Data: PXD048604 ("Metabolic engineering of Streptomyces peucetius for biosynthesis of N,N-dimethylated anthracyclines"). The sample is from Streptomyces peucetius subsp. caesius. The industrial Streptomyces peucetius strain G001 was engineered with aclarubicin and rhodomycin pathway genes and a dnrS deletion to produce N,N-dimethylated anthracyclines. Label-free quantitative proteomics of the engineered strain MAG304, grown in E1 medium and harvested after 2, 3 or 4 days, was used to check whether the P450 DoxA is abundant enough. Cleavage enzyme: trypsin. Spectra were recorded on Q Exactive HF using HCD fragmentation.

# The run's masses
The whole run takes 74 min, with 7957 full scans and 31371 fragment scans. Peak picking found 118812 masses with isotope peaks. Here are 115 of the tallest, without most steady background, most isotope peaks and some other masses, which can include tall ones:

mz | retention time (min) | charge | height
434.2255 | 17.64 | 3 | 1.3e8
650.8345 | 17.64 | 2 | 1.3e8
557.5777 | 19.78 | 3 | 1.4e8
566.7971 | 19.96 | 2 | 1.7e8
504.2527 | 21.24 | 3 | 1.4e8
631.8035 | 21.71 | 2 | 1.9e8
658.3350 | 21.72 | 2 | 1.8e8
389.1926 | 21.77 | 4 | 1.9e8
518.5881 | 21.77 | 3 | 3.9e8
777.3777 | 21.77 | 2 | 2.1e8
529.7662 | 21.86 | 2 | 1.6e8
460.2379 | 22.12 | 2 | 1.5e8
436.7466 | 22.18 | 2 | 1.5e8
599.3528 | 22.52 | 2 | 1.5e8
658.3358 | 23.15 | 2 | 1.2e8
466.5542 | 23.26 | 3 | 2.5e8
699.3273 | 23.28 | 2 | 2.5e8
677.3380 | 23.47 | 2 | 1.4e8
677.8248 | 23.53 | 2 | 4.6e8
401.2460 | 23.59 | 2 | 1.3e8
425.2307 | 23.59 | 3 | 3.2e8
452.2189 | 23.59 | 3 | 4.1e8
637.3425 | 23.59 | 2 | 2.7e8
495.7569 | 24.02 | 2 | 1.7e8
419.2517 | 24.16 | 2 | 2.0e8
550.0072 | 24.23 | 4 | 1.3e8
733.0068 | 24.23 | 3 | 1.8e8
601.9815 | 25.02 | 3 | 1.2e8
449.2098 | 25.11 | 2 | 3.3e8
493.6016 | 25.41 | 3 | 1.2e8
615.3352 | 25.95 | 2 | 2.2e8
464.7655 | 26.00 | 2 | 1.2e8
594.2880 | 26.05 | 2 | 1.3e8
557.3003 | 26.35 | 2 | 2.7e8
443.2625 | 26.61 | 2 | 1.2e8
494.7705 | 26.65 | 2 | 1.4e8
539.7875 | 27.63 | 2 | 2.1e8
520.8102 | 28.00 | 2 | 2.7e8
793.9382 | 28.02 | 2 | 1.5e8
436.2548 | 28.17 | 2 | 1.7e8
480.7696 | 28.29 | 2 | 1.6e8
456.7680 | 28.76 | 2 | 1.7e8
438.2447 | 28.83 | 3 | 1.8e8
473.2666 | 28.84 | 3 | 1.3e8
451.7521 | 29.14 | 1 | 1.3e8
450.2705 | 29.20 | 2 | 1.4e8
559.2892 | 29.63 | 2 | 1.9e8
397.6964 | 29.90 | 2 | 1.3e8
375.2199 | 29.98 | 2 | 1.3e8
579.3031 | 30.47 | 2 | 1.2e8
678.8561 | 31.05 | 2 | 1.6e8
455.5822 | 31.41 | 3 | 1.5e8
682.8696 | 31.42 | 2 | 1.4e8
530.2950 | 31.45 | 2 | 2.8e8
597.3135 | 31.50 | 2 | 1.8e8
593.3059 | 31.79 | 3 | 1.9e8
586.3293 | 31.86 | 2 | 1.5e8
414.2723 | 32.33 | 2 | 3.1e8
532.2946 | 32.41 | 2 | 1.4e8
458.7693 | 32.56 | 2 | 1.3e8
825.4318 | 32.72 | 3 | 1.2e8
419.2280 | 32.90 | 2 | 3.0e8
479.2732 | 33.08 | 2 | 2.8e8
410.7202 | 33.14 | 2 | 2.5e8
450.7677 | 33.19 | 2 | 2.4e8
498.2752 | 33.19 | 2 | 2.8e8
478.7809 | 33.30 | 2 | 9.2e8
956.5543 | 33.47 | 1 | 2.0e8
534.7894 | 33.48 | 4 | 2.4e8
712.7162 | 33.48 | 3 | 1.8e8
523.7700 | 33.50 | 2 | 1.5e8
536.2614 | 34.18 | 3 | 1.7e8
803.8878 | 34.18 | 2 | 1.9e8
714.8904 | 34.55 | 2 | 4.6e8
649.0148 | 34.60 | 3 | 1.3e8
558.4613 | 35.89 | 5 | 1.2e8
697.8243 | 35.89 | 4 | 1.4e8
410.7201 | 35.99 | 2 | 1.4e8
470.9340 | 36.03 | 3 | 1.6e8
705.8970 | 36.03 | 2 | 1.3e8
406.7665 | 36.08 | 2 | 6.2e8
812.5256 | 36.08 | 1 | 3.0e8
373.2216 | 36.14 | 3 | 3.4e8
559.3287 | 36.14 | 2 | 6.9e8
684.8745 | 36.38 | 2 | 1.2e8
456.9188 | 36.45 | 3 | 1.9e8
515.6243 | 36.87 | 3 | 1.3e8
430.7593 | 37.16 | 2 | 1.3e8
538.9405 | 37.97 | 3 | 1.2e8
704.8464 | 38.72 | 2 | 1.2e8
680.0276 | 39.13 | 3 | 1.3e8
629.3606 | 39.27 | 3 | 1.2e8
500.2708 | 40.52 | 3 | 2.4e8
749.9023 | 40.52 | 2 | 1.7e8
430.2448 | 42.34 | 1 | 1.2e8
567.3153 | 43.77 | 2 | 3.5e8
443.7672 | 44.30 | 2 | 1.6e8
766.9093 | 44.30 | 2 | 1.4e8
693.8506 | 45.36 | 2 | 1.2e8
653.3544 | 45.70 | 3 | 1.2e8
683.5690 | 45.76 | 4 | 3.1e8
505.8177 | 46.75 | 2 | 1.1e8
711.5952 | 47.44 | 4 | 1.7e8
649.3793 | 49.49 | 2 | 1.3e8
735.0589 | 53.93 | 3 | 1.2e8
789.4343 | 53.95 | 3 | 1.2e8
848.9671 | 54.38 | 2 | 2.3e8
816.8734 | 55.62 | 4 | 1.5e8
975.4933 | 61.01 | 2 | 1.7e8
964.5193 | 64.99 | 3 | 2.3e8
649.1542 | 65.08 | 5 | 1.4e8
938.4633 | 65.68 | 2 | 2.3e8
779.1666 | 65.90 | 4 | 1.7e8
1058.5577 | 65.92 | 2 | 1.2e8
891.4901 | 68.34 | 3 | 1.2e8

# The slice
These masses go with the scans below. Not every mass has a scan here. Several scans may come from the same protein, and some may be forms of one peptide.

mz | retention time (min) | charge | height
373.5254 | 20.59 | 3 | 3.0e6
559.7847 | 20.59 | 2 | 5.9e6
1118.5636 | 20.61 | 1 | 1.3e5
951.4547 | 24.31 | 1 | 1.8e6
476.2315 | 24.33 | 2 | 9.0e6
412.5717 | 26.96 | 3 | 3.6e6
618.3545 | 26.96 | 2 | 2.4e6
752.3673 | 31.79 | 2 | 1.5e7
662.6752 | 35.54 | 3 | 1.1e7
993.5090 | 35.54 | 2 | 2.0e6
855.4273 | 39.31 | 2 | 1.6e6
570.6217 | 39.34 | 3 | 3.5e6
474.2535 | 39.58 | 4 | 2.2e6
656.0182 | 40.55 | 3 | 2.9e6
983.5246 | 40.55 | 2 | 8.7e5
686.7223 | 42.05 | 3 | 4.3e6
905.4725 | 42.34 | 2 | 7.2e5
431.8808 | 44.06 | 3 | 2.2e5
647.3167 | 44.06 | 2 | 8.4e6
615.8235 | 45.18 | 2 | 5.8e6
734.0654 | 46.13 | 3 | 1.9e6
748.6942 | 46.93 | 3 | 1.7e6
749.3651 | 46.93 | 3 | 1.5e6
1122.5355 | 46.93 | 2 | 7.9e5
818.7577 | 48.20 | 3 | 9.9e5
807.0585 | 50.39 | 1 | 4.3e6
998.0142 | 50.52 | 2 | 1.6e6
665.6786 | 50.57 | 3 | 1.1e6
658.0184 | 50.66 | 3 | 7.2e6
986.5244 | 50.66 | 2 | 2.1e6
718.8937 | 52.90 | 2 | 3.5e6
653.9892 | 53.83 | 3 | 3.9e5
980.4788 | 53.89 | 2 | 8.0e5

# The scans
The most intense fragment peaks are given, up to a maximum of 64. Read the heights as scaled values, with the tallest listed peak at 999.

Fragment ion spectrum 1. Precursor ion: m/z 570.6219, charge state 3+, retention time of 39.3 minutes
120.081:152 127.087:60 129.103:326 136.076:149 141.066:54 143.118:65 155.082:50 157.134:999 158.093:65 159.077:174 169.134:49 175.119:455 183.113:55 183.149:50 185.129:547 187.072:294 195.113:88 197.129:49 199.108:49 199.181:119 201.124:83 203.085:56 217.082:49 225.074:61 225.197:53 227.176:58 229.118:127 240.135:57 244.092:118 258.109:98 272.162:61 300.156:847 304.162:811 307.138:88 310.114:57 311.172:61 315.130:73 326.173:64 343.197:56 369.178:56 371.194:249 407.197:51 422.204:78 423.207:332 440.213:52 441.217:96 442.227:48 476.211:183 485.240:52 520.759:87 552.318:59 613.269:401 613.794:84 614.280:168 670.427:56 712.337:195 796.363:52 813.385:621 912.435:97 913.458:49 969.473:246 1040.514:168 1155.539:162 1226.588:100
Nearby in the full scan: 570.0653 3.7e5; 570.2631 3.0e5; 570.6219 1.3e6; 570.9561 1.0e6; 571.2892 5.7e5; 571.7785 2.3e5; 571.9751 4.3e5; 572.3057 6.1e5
What each peak is:
175.119 → y1
304.162 → y2
476.211 → y4
613.269 → y5
307.138 → y5(2+)
712.337 → y6
813.385 → y7
407.197 → y7(2+)
969.473 → y9
485.240 → y9(2+)
1040.514 → y10
520.759 → y10(2+)
1155.539 → y11
1226.588 → y12
613.794 → y12(2+)
185.129 → b2
300.156 → b3
371.194 → b4
158.093 → y1-17
796.363 → y7-17
157.134 → a2
272.162 → a3
343.197 → a4
159.077 → internal DA-28
183.113 → internal VT-18
187.072 → internal DA
201.124 → internal VT
229.118 → internal LD
244.092 → internal DAG
258.109 → internal ADA
310.114 → internal HGD
315.130 → internal ADAG
Call: ALDALADAGVTVHGDER - almost certain, 99%

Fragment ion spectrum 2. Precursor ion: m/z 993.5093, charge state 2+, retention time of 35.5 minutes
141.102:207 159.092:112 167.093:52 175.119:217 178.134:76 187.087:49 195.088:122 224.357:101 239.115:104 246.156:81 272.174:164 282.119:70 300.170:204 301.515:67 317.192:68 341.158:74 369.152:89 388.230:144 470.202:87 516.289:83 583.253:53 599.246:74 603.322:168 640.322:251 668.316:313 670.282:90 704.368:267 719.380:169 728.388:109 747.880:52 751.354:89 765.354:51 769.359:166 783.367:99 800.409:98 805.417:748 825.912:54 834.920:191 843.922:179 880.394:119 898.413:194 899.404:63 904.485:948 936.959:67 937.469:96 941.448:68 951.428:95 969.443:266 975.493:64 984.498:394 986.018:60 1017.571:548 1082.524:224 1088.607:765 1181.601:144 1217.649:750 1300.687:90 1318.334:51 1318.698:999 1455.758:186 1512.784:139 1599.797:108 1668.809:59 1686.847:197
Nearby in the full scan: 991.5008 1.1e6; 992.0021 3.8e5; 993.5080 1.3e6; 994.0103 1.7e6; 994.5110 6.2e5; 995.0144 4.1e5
What each peak is:
175.119 → y1
246.156 → y2
317.192 → y3
388.230 → y4
516.289 → y5
603.322 → y6
704.368 → y7
805.417 → y8
904.485 → y9
1017.571 → y10
1088.607 → y11
1217.649 → y12
1318.698 → y13
1455.758 → y14
728.388 → y14(2+)
1512.784 → y15
1599.797 → y16
800.409 → y16(2+)
1686.847 → y17
843.922 → y17(2+)
936.959 → y18(2+)
300.170 → b2
668.316 → b6
769.359 → b7
898.413 → b8
969.443 → b9
1082.524 → b10
1181.601 → b11
1300.687 → y13-18
719.380 → y14-18(2+)
747.880 → y15-18(2+)
834.920 → y17-18(2+)
751.354 → b7-18
880.394 → b8-18
951.428 → b9-18
272.174 → a2
640.322 → a6
941.448 → a9
984.498 → parent-18(2+)
167.093 → internal GH-28
195.088 → internal GH
239.115 → internal HT
282.119 → internal SGH
369.152 → internal SSGH
159.092 → immonium W
Call: LWSSGHTEAIVTTSQAAAR - almost certain, 99%

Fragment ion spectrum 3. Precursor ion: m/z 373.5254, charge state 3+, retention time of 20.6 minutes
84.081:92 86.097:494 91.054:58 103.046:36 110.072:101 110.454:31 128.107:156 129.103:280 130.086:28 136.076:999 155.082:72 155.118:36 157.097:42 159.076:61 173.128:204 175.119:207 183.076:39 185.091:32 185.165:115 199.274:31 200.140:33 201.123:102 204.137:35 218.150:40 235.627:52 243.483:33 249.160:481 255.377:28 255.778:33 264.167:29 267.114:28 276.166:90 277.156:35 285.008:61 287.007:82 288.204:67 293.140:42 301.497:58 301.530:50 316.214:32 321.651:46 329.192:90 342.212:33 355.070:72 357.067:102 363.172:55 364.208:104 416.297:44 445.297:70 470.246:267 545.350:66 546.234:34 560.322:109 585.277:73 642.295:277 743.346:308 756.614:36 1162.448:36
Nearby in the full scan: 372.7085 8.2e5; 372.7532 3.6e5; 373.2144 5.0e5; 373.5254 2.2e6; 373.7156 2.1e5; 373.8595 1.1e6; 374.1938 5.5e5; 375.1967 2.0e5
What each peak is:
175.119 → y1
276.166 → y2
470.246 → y4
235.627 → y4(2+)
585.277 → y5
293.140 → y5(2+)
642.295 → y6
321.651 → y6(2+)
743.346 → y7
277.156 → b2
363.172 → y7-18(2+)
249.160 → a2
159.076 → internal TG
173.128 → internal VT-28
201.123 → internal VT
86.097 → immonium L/I
110.072 → immonium H
136.076 → immonium Y
Call: YIVTGDGHTR - almost certain, 99%

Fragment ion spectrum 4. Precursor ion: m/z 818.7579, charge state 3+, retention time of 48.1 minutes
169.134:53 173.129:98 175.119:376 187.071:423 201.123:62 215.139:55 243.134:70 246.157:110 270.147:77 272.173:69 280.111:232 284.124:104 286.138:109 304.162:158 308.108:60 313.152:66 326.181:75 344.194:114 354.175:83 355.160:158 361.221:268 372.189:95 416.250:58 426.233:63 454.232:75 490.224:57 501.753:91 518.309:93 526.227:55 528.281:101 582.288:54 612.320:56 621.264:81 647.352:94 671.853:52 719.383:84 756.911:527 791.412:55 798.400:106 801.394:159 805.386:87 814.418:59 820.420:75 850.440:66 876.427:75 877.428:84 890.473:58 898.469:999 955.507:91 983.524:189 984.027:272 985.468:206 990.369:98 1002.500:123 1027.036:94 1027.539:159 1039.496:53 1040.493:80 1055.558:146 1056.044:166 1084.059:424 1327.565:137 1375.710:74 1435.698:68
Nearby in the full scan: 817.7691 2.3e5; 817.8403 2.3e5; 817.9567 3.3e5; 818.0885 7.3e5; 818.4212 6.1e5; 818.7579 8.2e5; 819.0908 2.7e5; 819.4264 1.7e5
What each peak is:
175.119 → y1
361.221 → y3
719.383 → y6
1002.500 → y9
501.753 → y9(2+)
671.853 → y12(2+)
756.911 → y14(2+)
814.418 → y15(2+)
898.469 → y17(2+)
983.524 → y19(2+)
1027.036 → y20(2+)
1055.558 → y21(2+)
1084.059 → y22(2+)
187.071 → b2
286.138 → b3
344.194 → y3-17
985.468 → y9-17
526.227 → b7-18
284.124 → internal PAD
355.160 → internal PADA
454.232 → internal PADAV
582.288 → internal PADAVQ
984.027 → y19(2+) iso1
1027.539 → y20(2+) iso1
Call: DAVGGSGLPADAVQLVPGESRDSVR as its M+2 isotope - almost certain, 99%

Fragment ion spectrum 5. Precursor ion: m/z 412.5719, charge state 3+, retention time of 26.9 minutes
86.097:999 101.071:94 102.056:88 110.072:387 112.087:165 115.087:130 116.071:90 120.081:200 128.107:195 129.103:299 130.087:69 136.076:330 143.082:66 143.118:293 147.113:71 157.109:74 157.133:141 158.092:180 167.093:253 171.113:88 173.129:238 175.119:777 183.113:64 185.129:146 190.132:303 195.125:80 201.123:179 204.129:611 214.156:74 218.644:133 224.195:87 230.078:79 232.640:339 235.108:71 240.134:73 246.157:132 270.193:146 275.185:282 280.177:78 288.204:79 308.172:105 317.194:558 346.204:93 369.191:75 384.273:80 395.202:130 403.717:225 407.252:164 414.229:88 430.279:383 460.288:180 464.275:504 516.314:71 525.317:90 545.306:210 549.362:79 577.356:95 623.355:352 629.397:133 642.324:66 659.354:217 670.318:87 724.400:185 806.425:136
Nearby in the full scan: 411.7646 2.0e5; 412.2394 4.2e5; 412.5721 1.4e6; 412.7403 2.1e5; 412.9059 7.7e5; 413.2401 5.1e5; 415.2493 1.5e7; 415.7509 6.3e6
What each peak is:
175.119 → y1
246.157 → y2
317.194 → y3
430.279 → y4
545.306 → y5
659.354 → y6
270.193 → b2
407.252 → b3
204.129 → b3(2+)
464.275 → b4
232.640 → b4(2+)
577.356 → b5
346.204 → b6(2+)
806.425 → b7
403.717 → b7(2+)
157.109 → y1-18
158.092 → y1-17
642.324 → y6-17
195.125 → b3-18(2+)
280.177 → b5-18(2+)
395.202 → b7-17(2+)
549.362 → a5
115.087 → internal AA-28
143.082 → internal AA
143.118 → internal GL-28
157.133 → internal IA-28
171.113 → internal GL
185.129 → internal IA
230.078 → internal ND
308.172 → internal LHG
86.097 → immonium L/I
110.072 → immonium H
112.087 → immonium R-17
Call: RLHGLNDIAAR - almost certain, 99%

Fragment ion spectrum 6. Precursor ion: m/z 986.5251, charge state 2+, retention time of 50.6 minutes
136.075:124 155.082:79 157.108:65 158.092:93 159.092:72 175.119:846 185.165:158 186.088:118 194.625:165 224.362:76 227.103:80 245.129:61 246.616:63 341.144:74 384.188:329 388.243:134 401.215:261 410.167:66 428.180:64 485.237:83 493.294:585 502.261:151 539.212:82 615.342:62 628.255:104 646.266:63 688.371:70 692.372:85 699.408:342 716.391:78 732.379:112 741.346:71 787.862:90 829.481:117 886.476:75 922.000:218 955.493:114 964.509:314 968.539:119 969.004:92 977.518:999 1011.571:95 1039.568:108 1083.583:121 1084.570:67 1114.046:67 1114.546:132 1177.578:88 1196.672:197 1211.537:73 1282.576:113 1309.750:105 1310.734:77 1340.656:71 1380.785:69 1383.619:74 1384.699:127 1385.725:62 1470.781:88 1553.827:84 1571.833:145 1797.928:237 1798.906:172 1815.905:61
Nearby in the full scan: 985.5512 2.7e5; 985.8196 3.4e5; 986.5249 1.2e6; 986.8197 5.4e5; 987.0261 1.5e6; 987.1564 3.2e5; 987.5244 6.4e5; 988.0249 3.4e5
What each peak is:
175.119 → y1
401.215 → y3
502.261 → y4
615.342 → y5
716.391 → y6
829.481 → y7
699.408 → y12(2+)
886.476 → y16(2+)
922.000 → y17(2+)
646.266 → b7
1470.781 → b14
1571.833 → b15
1797.928 → b17
157.108 → y1-18
158.092 → y1-17
384.188 → y3-17
485.237 → y4-17
968.539 → y8-17
1083.583 → y9-17
1196.672 → y10-17
1309.750 → y11-17
1380.785 → y12-17
341.144 → b4-18
428.180 → b5-18
628.255 → b7-18
741.346 → b8-18
1340.656 → b13-17
1553.827 → b15-18
977.518 → parent-18(2+)
227.103 → internal PE
Call: EAGTSEAIIDRLTLTPER - almost certain, 99%

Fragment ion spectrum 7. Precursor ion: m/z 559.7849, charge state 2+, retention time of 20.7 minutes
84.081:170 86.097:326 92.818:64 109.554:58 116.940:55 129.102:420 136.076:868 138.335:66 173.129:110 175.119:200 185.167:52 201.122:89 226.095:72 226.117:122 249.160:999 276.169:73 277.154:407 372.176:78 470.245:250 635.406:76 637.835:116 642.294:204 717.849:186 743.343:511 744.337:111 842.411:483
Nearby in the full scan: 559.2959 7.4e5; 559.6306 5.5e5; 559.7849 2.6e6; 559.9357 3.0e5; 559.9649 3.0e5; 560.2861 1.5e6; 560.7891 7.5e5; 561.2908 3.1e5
Same neutral mass as scan 3, in a different charge state and at about the same time. The peaks in common include scan 3's b2, y1, y2, y4, y6 and y7.
What each peak is:
175.119 → y1
276.169 → y2
470.245 → y4
642.294 → y6
743.343 → y7
372.176 → y7(2+)
842.411 → y8
277.154 → b2
249.160 → a2
173.129 → internal VT-28
201.122 → internal VT
86.097 → immonium L/I
136.076 → immonium Y
Call: YIVTGDGHTR - almost certain, 99%

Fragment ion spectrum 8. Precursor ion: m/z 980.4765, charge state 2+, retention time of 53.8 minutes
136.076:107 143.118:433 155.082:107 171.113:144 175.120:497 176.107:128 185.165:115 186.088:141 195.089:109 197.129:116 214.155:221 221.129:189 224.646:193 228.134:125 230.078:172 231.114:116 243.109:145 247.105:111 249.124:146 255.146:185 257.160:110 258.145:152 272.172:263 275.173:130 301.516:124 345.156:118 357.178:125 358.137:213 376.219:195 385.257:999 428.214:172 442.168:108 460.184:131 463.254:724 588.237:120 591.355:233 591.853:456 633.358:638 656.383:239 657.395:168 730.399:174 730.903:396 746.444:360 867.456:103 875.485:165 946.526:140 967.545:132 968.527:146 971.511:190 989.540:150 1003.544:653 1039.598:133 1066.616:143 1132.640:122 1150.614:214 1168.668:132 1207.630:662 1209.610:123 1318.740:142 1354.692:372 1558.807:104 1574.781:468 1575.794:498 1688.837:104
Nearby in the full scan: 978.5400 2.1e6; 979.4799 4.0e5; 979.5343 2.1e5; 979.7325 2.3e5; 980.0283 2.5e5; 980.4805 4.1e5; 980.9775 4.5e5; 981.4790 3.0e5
What each peak is:
275.173 → y2
376.219 → y3
463.254 → y4
633.358 → y6
746.444 → y7
875.485 → y8
946.526 → y9
1003.544 → y10
1150.614 → y11
1207.630 → y12
1354.692 → y13
249.124 → b2
257.160 → y2-18
258.145 → y2-17
231.114 → b2-18
460.184 → b5-18
588.237 → b6-18
221.129 → a2
230.078 → internal DGG
243.109 → internal GGQ
358.137 → internal DGGQ
Call: FTDGGQFGFGAEIGISTQK - almost certain, 99%

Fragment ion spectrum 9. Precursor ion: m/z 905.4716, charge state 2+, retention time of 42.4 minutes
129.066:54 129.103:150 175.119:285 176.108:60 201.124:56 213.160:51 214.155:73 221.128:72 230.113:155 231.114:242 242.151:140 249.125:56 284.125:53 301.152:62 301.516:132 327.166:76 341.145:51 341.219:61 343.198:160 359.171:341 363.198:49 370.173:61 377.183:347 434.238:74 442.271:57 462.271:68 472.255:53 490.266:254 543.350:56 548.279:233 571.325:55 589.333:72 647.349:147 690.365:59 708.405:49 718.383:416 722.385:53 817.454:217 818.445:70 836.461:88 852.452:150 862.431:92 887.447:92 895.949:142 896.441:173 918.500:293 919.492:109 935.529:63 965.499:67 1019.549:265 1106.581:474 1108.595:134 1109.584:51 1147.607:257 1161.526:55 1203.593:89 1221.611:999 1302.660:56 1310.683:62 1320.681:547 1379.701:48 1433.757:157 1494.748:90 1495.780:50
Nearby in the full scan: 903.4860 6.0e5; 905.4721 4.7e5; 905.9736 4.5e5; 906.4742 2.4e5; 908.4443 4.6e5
What each peak is:
175.119 → y1
363.198 → y3
434.238 → y4
548.279 → y5
647.349 → y6
718.383 → y7
817.454 → y8
918.500 → y9
1019.549 → y10
1106.581 → y11
1221.611 → y12
1320.681 → y13
1433.757 → y14
249.125 → b2
377.183 → b3
490.266 → b4
589.333 → b5
1203.593 → y12-18
1302.660 → y13-18
231.114 → b2-18
359.171 → b3-18
472.255 → b4-18
571.325 → b5-18
221.128 → a2
462.271 → a4
201.124 → internal TV
213.160 → internal LV
214.155 → internal QL-28
230.113 → internal TQ
242.151 → internal QL
341.219 → internal QLV
343.198 → internal TQL
Call: FTQLVDSTTVAVNASTR - almost certain, 99%

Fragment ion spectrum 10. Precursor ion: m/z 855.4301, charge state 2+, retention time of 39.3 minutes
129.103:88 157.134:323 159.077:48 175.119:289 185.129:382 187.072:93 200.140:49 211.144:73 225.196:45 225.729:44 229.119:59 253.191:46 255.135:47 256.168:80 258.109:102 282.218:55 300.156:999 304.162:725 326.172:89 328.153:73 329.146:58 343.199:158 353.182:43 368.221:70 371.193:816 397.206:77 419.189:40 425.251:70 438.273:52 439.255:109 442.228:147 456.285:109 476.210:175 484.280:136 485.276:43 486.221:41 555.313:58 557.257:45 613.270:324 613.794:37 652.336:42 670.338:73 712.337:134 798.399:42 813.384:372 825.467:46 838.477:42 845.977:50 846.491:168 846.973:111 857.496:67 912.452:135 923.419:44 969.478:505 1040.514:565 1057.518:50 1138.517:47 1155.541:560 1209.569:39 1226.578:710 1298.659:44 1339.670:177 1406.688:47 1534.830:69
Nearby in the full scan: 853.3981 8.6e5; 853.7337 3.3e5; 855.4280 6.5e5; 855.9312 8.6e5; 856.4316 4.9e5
Same neutral mass as scan 1, at another charge and at about the same time. The peaks in common include that scan's y5, y6, y7, y9, y10, y11, y12 and y12(2+).
What each peak is:
175.119 → y1
304.162 → y2
419.189 → y3
476.210 → y4
613.270 → y5
712.337 → y6
813.384 → y7
912.452 → y8
969.478 → y9
1040.514 → y10
1155.541 → y11
1226.578 → y12
613.794 → y12(2+)
1339.670 → y13
185.129 → b2
300.156 → b3
371.193 → b4
484.280 → b5
555.313 → b6
670.338 → b7
798.399 → b9
1406.688 → b15
1138.517 → y11-17
353.182 → b4-18
652.336 → b7-18
157.134 → a2
343.199 → a4
456.285 → a5
159.077 → internal DA-28
187.072 → internal DA
229.119 → internal LD
256.168 → internal ALA
258.109 → internal ADA
Call: ALDALADAGVTVHGDER - almost certain, 99%

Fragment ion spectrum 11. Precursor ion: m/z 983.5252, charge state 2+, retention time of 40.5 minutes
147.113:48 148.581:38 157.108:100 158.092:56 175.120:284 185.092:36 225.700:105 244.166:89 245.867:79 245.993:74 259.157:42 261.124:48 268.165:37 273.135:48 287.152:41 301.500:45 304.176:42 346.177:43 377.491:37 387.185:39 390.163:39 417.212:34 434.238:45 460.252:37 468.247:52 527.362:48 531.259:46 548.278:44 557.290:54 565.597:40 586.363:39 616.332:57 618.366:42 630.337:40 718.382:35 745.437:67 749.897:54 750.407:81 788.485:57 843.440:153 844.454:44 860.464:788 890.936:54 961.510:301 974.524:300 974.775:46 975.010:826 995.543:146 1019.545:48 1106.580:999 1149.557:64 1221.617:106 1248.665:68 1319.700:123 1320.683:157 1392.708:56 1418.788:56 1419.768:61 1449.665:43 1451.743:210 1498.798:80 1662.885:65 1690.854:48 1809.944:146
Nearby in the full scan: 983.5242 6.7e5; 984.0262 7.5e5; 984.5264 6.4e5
Compared with scan 9, the neutral mass is about 156.11 Da heavier. Recurring here: scan 9's y1, y4, y5, y7, y10, y11, y12 and y13. Moved by the same mass: scan 9's b5 to 745.437 (b6 here).
What each peak is:
175.120 → y1
434.238 → y4
548.278 → y5
718.382 → y7
1019.545 → y10
1106.580 → y11
1221.617 → y12
1320.683 → y13
1662.885 → y16
1809.944 → y17
304.176 → b2
745.437 → b6
860.464 → b7
1248.665 → b11
1319.700 → b12
1418.788 → b13
1690.854 → b16
157.108 → y1-18
158.092 → y1-17
346.177 → y3-17
417.212 → y4-17
531.259 → y5-17
287.152 → b2-17
843.440 → b7-17
974.524 → parent-18(2+)
975.010 → parent-17(2+)
Call: RFTQLVDSTTVAVNASTR - almost certain, 99%

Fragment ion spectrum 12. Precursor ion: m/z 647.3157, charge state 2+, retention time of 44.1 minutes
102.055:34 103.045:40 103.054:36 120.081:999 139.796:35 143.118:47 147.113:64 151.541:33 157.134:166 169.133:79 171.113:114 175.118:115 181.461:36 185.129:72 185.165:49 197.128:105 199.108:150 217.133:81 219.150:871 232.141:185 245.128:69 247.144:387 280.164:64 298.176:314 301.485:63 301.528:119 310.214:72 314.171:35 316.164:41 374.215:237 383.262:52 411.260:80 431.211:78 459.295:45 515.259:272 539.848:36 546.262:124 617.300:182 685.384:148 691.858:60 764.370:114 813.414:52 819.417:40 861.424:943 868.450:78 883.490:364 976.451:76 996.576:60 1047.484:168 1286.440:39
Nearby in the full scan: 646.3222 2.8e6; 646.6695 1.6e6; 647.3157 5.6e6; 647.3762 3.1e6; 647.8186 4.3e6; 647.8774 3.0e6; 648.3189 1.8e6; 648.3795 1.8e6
What each peak is:
175.118 → y1
374.215 → y4
546.262 → y6
617.300 → y7
764.370 → y8
861.424 → y9
431.211 → y9(2+)
976.451 → y10
1047.484 → y11
247.144 → b2
219.150 → a2
143.118 → internal VA-28
171.113 → internal VA
217.133 → internal PF-28
245.128 → internal PF
316.164 → internal PFA
120.081 → immonium F
Call: FVADPFAGDAGAR - almost certain, 99%

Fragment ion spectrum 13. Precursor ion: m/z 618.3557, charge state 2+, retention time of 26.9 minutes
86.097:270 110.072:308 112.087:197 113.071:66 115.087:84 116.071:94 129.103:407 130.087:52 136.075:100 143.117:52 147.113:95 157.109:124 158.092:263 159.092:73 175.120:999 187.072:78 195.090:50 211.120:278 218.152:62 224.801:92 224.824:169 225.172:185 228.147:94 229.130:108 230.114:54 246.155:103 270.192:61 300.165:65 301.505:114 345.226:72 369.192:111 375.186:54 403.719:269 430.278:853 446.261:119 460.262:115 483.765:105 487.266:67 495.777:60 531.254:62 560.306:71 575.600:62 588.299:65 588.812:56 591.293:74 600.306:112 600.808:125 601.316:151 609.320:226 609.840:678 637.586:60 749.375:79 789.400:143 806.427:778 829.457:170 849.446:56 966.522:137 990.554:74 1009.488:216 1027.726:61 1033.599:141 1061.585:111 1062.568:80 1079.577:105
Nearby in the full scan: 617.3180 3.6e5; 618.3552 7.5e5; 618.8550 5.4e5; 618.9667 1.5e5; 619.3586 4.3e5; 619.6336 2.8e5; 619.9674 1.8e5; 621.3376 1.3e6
Same neutral mass as scan 5, in a different charge state and at about the same time. The peaks in common include scan 5's b2, b7, b7(2+), y1, y2 and y4.
What each peak is:
175.120 → y1
246.155 → y2
430.278 → y4
829.457 → y8
966.522 → y9
483.765 → y9(2+)
1079.577 → y10
270.192 → b2
806.427 → b7
403.719 → b7(2+)
460.262 → b8(2+)
990.554 → b9
495.777 → b9(2+)
1061.585 → b10
157.109 → y1-18
158.092 → y1-17
228.147 → y2-18
229.130 → y2-17
300.165 → y3-17
1062.568 → y10-17
446.261 → b4-18
789.400 → b7-17
487.266 → b9-17(2+)
1033.599 → a10
609.840 → parent-17(2+)
195.090 → internal HG
86.097 → immonium L/I
110.072 → immonium H
112.087 → immonium R-17
Call: RLHGLNDIAAR - almost certain, 99%

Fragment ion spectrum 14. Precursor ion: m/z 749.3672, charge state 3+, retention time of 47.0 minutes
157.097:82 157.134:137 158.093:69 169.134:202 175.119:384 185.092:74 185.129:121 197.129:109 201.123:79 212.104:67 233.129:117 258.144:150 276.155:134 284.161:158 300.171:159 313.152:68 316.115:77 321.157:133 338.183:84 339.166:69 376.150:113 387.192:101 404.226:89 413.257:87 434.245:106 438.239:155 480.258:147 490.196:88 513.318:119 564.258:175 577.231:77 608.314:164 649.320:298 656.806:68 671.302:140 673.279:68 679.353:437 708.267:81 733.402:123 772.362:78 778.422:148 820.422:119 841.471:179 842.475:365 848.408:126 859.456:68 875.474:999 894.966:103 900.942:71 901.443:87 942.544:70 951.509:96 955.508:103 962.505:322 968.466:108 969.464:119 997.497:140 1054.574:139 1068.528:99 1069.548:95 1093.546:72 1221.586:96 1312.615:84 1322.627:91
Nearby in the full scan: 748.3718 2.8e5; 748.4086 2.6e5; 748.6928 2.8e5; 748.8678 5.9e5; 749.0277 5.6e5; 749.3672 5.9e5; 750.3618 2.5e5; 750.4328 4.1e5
What each peak is:
175.119 → y1
338.183 → y2
480.258 → y4
608.314 → y5
679.353 → y6
778.422 → y7
875.474 → y8
438.239 → y8(2+)
962.505 → y9
1093.546 → y10
1322.627 → y12
158.093 → y1-17
321.157 → y2-17
284.161 → b3-18
376.150 → internal PYD
490.196 → internal PYDN
708.267 → internal PYDNMS
Call: TSLSSVSPYDNMSPVAQAAYR as its M+2 isotope - highly likely, 90%

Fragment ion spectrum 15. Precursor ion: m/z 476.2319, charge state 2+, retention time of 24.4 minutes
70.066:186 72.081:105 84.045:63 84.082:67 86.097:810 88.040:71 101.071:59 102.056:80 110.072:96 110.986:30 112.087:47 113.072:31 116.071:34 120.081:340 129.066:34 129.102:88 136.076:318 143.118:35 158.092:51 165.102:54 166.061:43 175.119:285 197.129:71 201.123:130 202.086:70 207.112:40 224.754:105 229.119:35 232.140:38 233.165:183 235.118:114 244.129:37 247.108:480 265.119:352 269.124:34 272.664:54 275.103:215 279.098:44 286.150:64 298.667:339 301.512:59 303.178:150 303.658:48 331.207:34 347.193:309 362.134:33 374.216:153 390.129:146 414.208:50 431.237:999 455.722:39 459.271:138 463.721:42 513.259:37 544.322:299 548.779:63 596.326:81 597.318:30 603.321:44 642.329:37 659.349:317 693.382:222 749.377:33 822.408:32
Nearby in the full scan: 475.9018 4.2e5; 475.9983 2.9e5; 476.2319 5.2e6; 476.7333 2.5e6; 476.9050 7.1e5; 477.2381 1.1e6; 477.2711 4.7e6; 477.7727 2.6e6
What each peak is:
175.119 → y1
303.178 → y2
374.216 → y3
431.237 → y4
544.322 → y5
272.664 → y5(2+)
659.349 → y6
822.408 → y7
158.092 → y1-17
286.150 → y2-17
414.208 → y4-17
275.103 → b2-18
390.129 → b3-18
102.056 → a1
265.119 → a2
129.066 → internal GA
201.123 → internal DL-28
229.119 → internal DL
279.098 → internal YD
84.045 → immonium E-18
86.097 → immonium L/I
88.040 → immonium D
101.071 → immonium Q
112.087 → immonium R-17
136.076 → immonium Y
Call: EYDLGAQR - almost certain, 99%

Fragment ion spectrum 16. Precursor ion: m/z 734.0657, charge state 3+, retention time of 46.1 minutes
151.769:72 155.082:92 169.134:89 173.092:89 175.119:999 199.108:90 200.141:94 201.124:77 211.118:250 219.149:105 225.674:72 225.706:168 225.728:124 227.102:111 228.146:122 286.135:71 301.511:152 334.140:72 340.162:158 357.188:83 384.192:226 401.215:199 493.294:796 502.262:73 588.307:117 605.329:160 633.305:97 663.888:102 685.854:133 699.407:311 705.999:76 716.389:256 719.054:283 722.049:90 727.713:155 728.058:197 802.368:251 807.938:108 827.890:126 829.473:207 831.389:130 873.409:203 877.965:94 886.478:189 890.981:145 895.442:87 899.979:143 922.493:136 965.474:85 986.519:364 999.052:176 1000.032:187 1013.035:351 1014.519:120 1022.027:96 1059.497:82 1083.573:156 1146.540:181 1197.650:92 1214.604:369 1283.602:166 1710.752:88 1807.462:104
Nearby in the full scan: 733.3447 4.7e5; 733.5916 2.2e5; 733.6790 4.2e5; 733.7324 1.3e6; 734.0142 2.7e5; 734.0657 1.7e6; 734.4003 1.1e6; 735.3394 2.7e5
What each peak is:
175.119 → y1
401.215 → y3
502.262 → y4
716.389 → y6
829.473 → y7
493.294 → y8(2+)
663.888 → y11(2+)
699.407 → y12(2+)
886.478 → y16(2+)
986.519 → y18(2+)
228.146 → b2
357.188 → b3
802.368 → b8
873.409 → b9
1214.604 → b12
685.854 → b13(2+)
899.979 → b17(2+)
1013.035 → b19(2+)
384.192 → y3-17
1083.573 → y9-17
877.965 → y16-17(2+)
211.118 → b2-17
340.162 → b3-17
890.981 → b17-18(2+)
728.058 → parent-17(3+)
199.108 → internal TP
227.102 → internal PE
Call: AREAGTSEAIIDRLTLTPER as its M+1 isotope - almost certain, 99%

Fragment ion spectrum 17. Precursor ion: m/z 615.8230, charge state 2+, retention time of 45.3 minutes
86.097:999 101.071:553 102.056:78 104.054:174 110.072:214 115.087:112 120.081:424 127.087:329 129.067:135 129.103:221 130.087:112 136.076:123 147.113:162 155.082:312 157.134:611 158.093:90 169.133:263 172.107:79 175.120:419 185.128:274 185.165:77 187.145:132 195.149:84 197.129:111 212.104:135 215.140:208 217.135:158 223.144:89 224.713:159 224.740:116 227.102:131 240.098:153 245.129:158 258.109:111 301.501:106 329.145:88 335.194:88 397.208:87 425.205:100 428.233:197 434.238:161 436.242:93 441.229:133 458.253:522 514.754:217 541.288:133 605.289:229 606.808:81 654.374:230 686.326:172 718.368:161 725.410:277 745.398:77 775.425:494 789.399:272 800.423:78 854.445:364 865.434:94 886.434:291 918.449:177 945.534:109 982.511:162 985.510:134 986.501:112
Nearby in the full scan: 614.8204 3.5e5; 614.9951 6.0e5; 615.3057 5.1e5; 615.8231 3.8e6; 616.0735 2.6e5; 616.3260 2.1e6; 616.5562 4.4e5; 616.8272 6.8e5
What each peak is:
175.120 → y1
458.253 → y3
605.289 → y4
718.368 → y5
789.399 → y6
918.449 → y7
185.128 → b2
158.093 → y1-17
441.229 → y3-17
541.288 → y4-64
654.374 → y5-64
725.410 → y6-64
982.511 → y8-64
514.754 → y8-18(2+)
425.205 → b4-17
157.134 → a2
606.808 → parent-18(2+)
329.145 → internal QEA
86.097 → immonium L/I
101.071 → immonium Q
102.056 → immonium E
104.054 → immonium M
Call: ALQEALM[Oxidation]PWR - more likely than not, 80%

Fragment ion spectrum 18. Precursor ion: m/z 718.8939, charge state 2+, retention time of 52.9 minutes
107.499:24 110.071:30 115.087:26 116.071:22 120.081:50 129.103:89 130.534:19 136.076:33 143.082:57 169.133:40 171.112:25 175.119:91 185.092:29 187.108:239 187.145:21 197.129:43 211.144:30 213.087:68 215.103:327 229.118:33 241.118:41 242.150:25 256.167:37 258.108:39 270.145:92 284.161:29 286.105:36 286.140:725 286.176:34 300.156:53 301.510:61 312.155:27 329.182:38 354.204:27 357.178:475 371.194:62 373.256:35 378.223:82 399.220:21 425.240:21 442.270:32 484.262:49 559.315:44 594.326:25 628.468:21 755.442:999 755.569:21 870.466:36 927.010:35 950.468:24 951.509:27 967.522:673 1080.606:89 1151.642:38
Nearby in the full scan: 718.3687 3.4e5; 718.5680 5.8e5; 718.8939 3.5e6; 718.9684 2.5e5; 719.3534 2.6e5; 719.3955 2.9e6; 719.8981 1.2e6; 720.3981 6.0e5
What each peak is:
175.119 → y1
373.256 → y3
559.315 → y5
755.442 → y7
378.223 → y7(2+)
870.466 → y8
967.522 → y9
484.262 → y9(2+)
1080.606 → y10
1151.642 → y11
215.103 → b2
286.140 → b3
357.178 → b4
187.108 → a2
329.182 → a4
115.087 → internal AA-28
143.082 → internal AA
169.133 → internal PV-28
171.112 → internal VA
185.092 → internal PD-28
197.129 → internal PV
211.144 → internal LP
213.087 → internal PD
229.118 → internal EV
242.150 → internal VAA
256.167 → internal AAL
312.155 → internal DPV
Call: DVAALPDPVGEVVR - almost certain, 99%

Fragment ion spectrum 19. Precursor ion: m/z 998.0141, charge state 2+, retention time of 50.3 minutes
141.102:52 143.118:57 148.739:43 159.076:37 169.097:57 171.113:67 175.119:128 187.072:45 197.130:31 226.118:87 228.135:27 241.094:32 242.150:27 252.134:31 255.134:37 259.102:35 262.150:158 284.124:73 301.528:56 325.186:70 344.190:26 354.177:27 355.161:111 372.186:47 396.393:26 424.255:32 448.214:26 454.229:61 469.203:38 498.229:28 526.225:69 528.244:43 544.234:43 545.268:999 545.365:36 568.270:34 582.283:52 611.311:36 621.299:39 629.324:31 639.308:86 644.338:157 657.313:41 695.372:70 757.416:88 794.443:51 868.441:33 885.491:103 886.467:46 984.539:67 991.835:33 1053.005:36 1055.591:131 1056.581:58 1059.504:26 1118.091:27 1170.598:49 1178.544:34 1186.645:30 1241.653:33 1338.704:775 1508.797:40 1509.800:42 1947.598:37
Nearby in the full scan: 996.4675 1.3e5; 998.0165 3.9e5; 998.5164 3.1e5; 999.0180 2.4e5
What each peak is:
175.119 → y1
262.150 → y2
448.214 → y4
545.268 → y5
644.338 → y6
757.416 → y7
885.491 → y8
984.539 → y9
1055.591 → y10
1170.598 → y11
1241.653 → y12
1338.704 → y13
1508.797 → y15
187.072 → b2
544.234 → b7
657.313 → b8
528.244 → y5-17
868.441 → y8-17
469.203 → b6-18
526.225 → b7-18
639.308 → b8-18
159.076 → a2
629.324 → a8
141.102 → internal PA-28
143.118 → internal AV-28
169.097 → internal PA
171.113 → internal AV
197.130 → internal VP
228.135 → internal VQ
242.150 → internal QL
259.102 → internal GGSG
284.124 → internal PAD
355.161 → internal PADA
454.229 → internal PADAV
1509.800 → y15 iso1
Call: DAVGGSGLPADAVQLVPGESR - almost certain, 99%

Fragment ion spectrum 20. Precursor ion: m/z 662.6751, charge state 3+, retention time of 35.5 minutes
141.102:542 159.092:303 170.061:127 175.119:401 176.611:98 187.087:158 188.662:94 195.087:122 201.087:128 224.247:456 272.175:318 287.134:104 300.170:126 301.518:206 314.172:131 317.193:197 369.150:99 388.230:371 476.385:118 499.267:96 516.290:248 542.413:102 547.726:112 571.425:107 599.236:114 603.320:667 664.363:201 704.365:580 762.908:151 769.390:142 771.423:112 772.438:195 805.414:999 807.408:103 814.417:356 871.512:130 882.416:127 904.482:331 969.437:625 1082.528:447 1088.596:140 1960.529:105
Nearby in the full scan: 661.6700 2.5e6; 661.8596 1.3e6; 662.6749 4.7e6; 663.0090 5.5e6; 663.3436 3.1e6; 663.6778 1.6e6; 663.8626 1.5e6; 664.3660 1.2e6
The same neutral mass as scan 2, in a different charge state and at about the same time. The peaks in common include scan 2's y3, y4, y5, y6, y7, y8, y9 and y11.
What each peak is:
175.119 → y1
317.193 → y3
388.230 → y4
516.290 → y5
603.320 → y6
704.365 → y7
805.414 → y8
904.482 → y9
1088.596 → y11
300.170 → b2
969.437 → b9
1082.528 → b10
499.267 → y5-17
272.175 → a2
195.087 → internal GH
201.087 → internal EA
287.134 → internal SQA
314.172 → internal EAI
369.150 → internal SSGH
159.092 → immonium W
Call: LWSSGHTEAIVTTSQAAAR - almost certain, 99%

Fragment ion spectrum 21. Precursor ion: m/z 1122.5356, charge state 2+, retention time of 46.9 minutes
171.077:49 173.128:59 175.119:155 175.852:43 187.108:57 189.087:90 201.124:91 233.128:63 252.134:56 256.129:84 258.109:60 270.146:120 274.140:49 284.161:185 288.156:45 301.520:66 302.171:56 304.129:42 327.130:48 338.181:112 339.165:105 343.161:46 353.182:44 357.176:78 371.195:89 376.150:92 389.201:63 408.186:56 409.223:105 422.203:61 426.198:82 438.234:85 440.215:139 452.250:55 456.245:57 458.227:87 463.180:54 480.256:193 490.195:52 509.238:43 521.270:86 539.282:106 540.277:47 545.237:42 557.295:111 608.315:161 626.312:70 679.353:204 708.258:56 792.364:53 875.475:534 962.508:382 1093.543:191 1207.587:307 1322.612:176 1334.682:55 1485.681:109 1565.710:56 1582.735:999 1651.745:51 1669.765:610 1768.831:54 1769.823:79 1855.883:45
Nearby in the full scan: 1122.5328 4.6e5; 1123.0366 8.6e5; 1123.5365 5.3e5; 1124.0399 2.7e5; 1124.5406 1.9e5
What each peak is:
175.119 → y1
338.181 → y2
409.223 → y3
480.256 → y4
608.315 → y5
679.353 → y6
875.475 → y8
962.508 → y9
1093.543 → y10
1207.587 → y11
1322.612 → y12
1485.681 → y13
1582.735 → y14
1669.765 → y15
1768.831 → y16
1855.883 → y17
189.087 → b2
302.171 → b3
389.201 → b4
1565.710 → b15
1651.745 → y15-18
171.077 → b2-18
284.161 → b3-18
371.195 → b4-18
458.227 → b5-18
557.295 → b6-18
173.128 → internal SL-28
187.108 → internal SV
201.124 → internal SL
256.129 → internal SSV-18
270.146 → internal SLS-18
274.140 → internal SSV
288.156 → internal SLS
376.150 → internal PYD
463.180 → internal SPYD
490.195 → internal PYDN
1769.823 → y16 iso1
Call: TSLSSVSPYDNMSPVAQAAYR - almost certain, 99%

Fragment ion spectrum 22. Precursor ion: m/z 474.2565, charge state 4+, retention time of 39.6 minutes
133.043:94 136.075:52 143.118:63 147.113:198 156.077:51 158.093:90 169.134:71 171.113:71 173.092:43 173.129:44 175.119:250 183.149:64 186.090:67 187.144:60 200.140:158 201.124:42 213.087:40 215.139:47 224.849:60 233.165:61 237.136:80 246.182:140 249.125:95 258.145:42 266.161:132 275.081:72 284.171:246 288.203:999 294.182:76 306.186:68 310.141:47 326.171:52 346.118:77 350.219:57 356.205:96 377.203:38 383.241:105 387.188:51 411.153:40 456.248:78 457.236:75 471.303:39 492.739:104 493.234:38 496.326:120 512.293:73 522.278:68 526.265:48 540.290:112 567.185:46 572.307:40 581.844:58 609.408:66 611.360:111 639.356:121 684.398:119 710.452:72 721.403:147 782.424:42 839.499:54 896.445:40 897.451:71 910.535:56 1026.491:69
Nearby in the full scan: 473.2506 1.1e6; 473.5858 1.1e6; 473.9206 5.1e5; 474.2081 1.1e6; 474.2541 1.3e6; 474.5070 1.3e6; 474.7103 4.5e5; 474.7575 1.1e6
What each peak is:
147.113 → y1
284.171 → y2
383.241 → y3
496.326 → y4
609.408 → y5
710.452 → y6
839.499 → y7
910.535 → y8
356.205 → b3
540.290 → b5
639.356 → b6
492.739 → b9(2+)
266.161 → y2-18
522.278 → b5-18
512.293 → a5
611.360 → a6
346.118 → internal C[Carbamidomethyl]NA
350.219 → internal LVH
133.043 → immonium C(cam)
Call: AQRPSVC[Carbamidomethyl]NAAETLLVHK - almost certain, 99%

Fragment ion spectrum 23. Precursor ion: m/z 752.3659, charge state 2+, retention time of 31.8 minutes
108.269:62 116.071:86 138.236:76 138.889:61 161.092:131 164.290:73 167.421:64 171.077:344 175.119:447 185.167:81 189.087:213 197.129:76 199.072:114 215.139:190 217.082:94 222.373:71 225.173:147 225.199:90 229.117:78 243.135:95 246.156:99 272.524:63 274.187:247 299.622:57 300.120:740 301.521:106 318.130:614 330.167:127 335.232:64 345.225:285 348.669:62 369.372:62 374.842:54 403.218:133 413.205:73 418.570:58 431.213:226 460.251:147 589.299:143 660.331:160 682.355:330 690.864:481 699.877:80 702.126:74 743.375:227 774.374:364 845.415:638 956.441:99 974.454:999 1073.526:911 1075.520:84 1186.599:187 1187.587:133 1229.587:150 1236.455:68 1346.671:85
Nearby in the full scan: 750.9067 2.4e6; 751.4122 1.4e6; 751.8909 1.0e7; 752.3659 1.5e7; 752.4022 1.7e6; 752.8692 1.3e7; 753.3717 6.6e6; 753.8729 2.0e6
What each peak is:
175.119 → y1
246.156 → y2
345.225 → y3
460.251 → y4
589.299 → y5
660.331 → y6
774.374 → y7
845.415 → y8
974.454 → y9
1073.526 → y10
1186.599 → y11
189.087 → b2
318.130 → b3
431.213 → b4
956.441 → y9-18
171.077 → b2-18
300.120 → b3-18
413.205 → b4-18
161.092 → a2
403.218 → a4
199.072 → internal SE-18
215.139 → internal EI-28
217.082 → internal SE
229.117 → internal VE
243.135 → internal EI
330.167 → internal SEI
Call: TSEIVEANAEDVAR - highly likely, 90%

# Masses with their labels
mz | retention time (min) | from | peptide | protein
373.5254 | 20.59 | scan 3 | YIVTGDGHTR | proA
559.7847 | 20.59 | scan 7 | YIVTGDGHTR | proA
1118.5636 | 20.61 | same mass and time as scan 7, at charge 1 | YIVTGDGHTR | proA
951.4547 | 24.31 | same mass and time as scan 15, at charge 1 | EYDLGAQR | -
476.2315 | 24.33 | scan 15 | EYDLGAQR | -
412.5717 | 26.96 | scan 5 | RLHGLNDIAAR | -
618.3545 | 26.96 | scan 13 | RLHGLNDIAAR | -
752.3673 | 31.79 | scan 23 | TSEIVEANAEDVAR | proA
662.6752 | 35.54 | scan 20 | LWSSGHTEAIVTTSQAAAR | proA
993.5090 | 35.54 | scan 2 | LWSSGHTEAIVTTSQAAAR | proA
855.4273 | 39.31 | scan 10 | ALDALADAGVTVHGDER | proA
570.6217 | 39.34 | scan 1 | ALDALADAGVTVHGDER | proA
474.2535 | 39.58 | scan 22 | AQRPSVC[Carbamidomethyl]NAAETLLVHK | proA
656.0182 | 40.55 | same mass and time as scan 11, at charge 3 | RFTQLVDSTTVAVNASTR | proA
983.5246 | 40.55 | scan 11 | RFTQLVDSTTVAVNASTR | proA
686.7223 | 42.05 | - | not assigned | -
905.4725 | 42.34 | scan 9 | FTQLVDSTTVAVNASTR | proA
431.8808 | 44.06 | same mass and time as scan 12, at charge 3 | FVADPFAGDAGAR | -
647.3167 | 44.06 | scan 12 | FVADPFAGDAGAR | -
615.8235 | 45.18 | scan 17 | ALQEALM[Oxidation]PWR (uncertain) | -
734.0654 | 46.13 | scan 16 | AREAGTSEAIIDRLTLTPER as its M+1 isotope | proA
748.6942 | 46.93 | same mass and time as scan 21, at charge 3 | TSLSSVSPYDNMSPVAQAAYR | proA
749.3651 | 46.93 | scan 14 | TSLSSVSPYDNMSPVAQAAYR as its M+2 isotope | proA
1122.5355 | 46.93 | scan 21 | TSLSSVSPYDNMSPVAQAAYR | proA
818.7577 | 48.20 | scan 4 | DAVGGSGLPADAVQLVPGESRDSVR as its M+2 isotope | proA
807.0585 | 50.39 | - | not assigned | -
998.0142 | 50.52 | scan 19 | DAVGGSGLPADAVQLVPGESR | proA
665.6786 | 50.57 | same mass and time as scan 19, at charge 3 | DAVGGSGLPADAVQLVPGESR | proA
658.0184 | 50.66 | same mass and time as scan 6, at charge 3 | EAGTSEAIIDRLTLTPER | proA
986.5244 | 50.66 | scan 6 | EAGTSEAIIDRLTLTPER | proA
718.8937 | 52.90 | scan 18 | DVAALPDPVGEVVR | proA
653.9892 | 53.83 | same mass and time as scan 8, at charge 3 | FTDGGQFGFGAEIGISTQK | proA
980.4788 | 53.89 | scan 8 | FTDGGQFGFGAEIGISTQK | proA

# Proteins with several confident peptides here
- Scans 1, 2, 3, 4, 6, 7, 8, 9, 10, 11, 14, 16, 18, 19, 20, 21, 22 and 23: 14 peptides of Gamma-glutamyl phosphate reductase (proA, A0ABY6I536). These scans cover residues 2-22, 53-86, 96-109, 175-199, 261-277, 287-303, 349-404 and 421-430 of its 430 residues.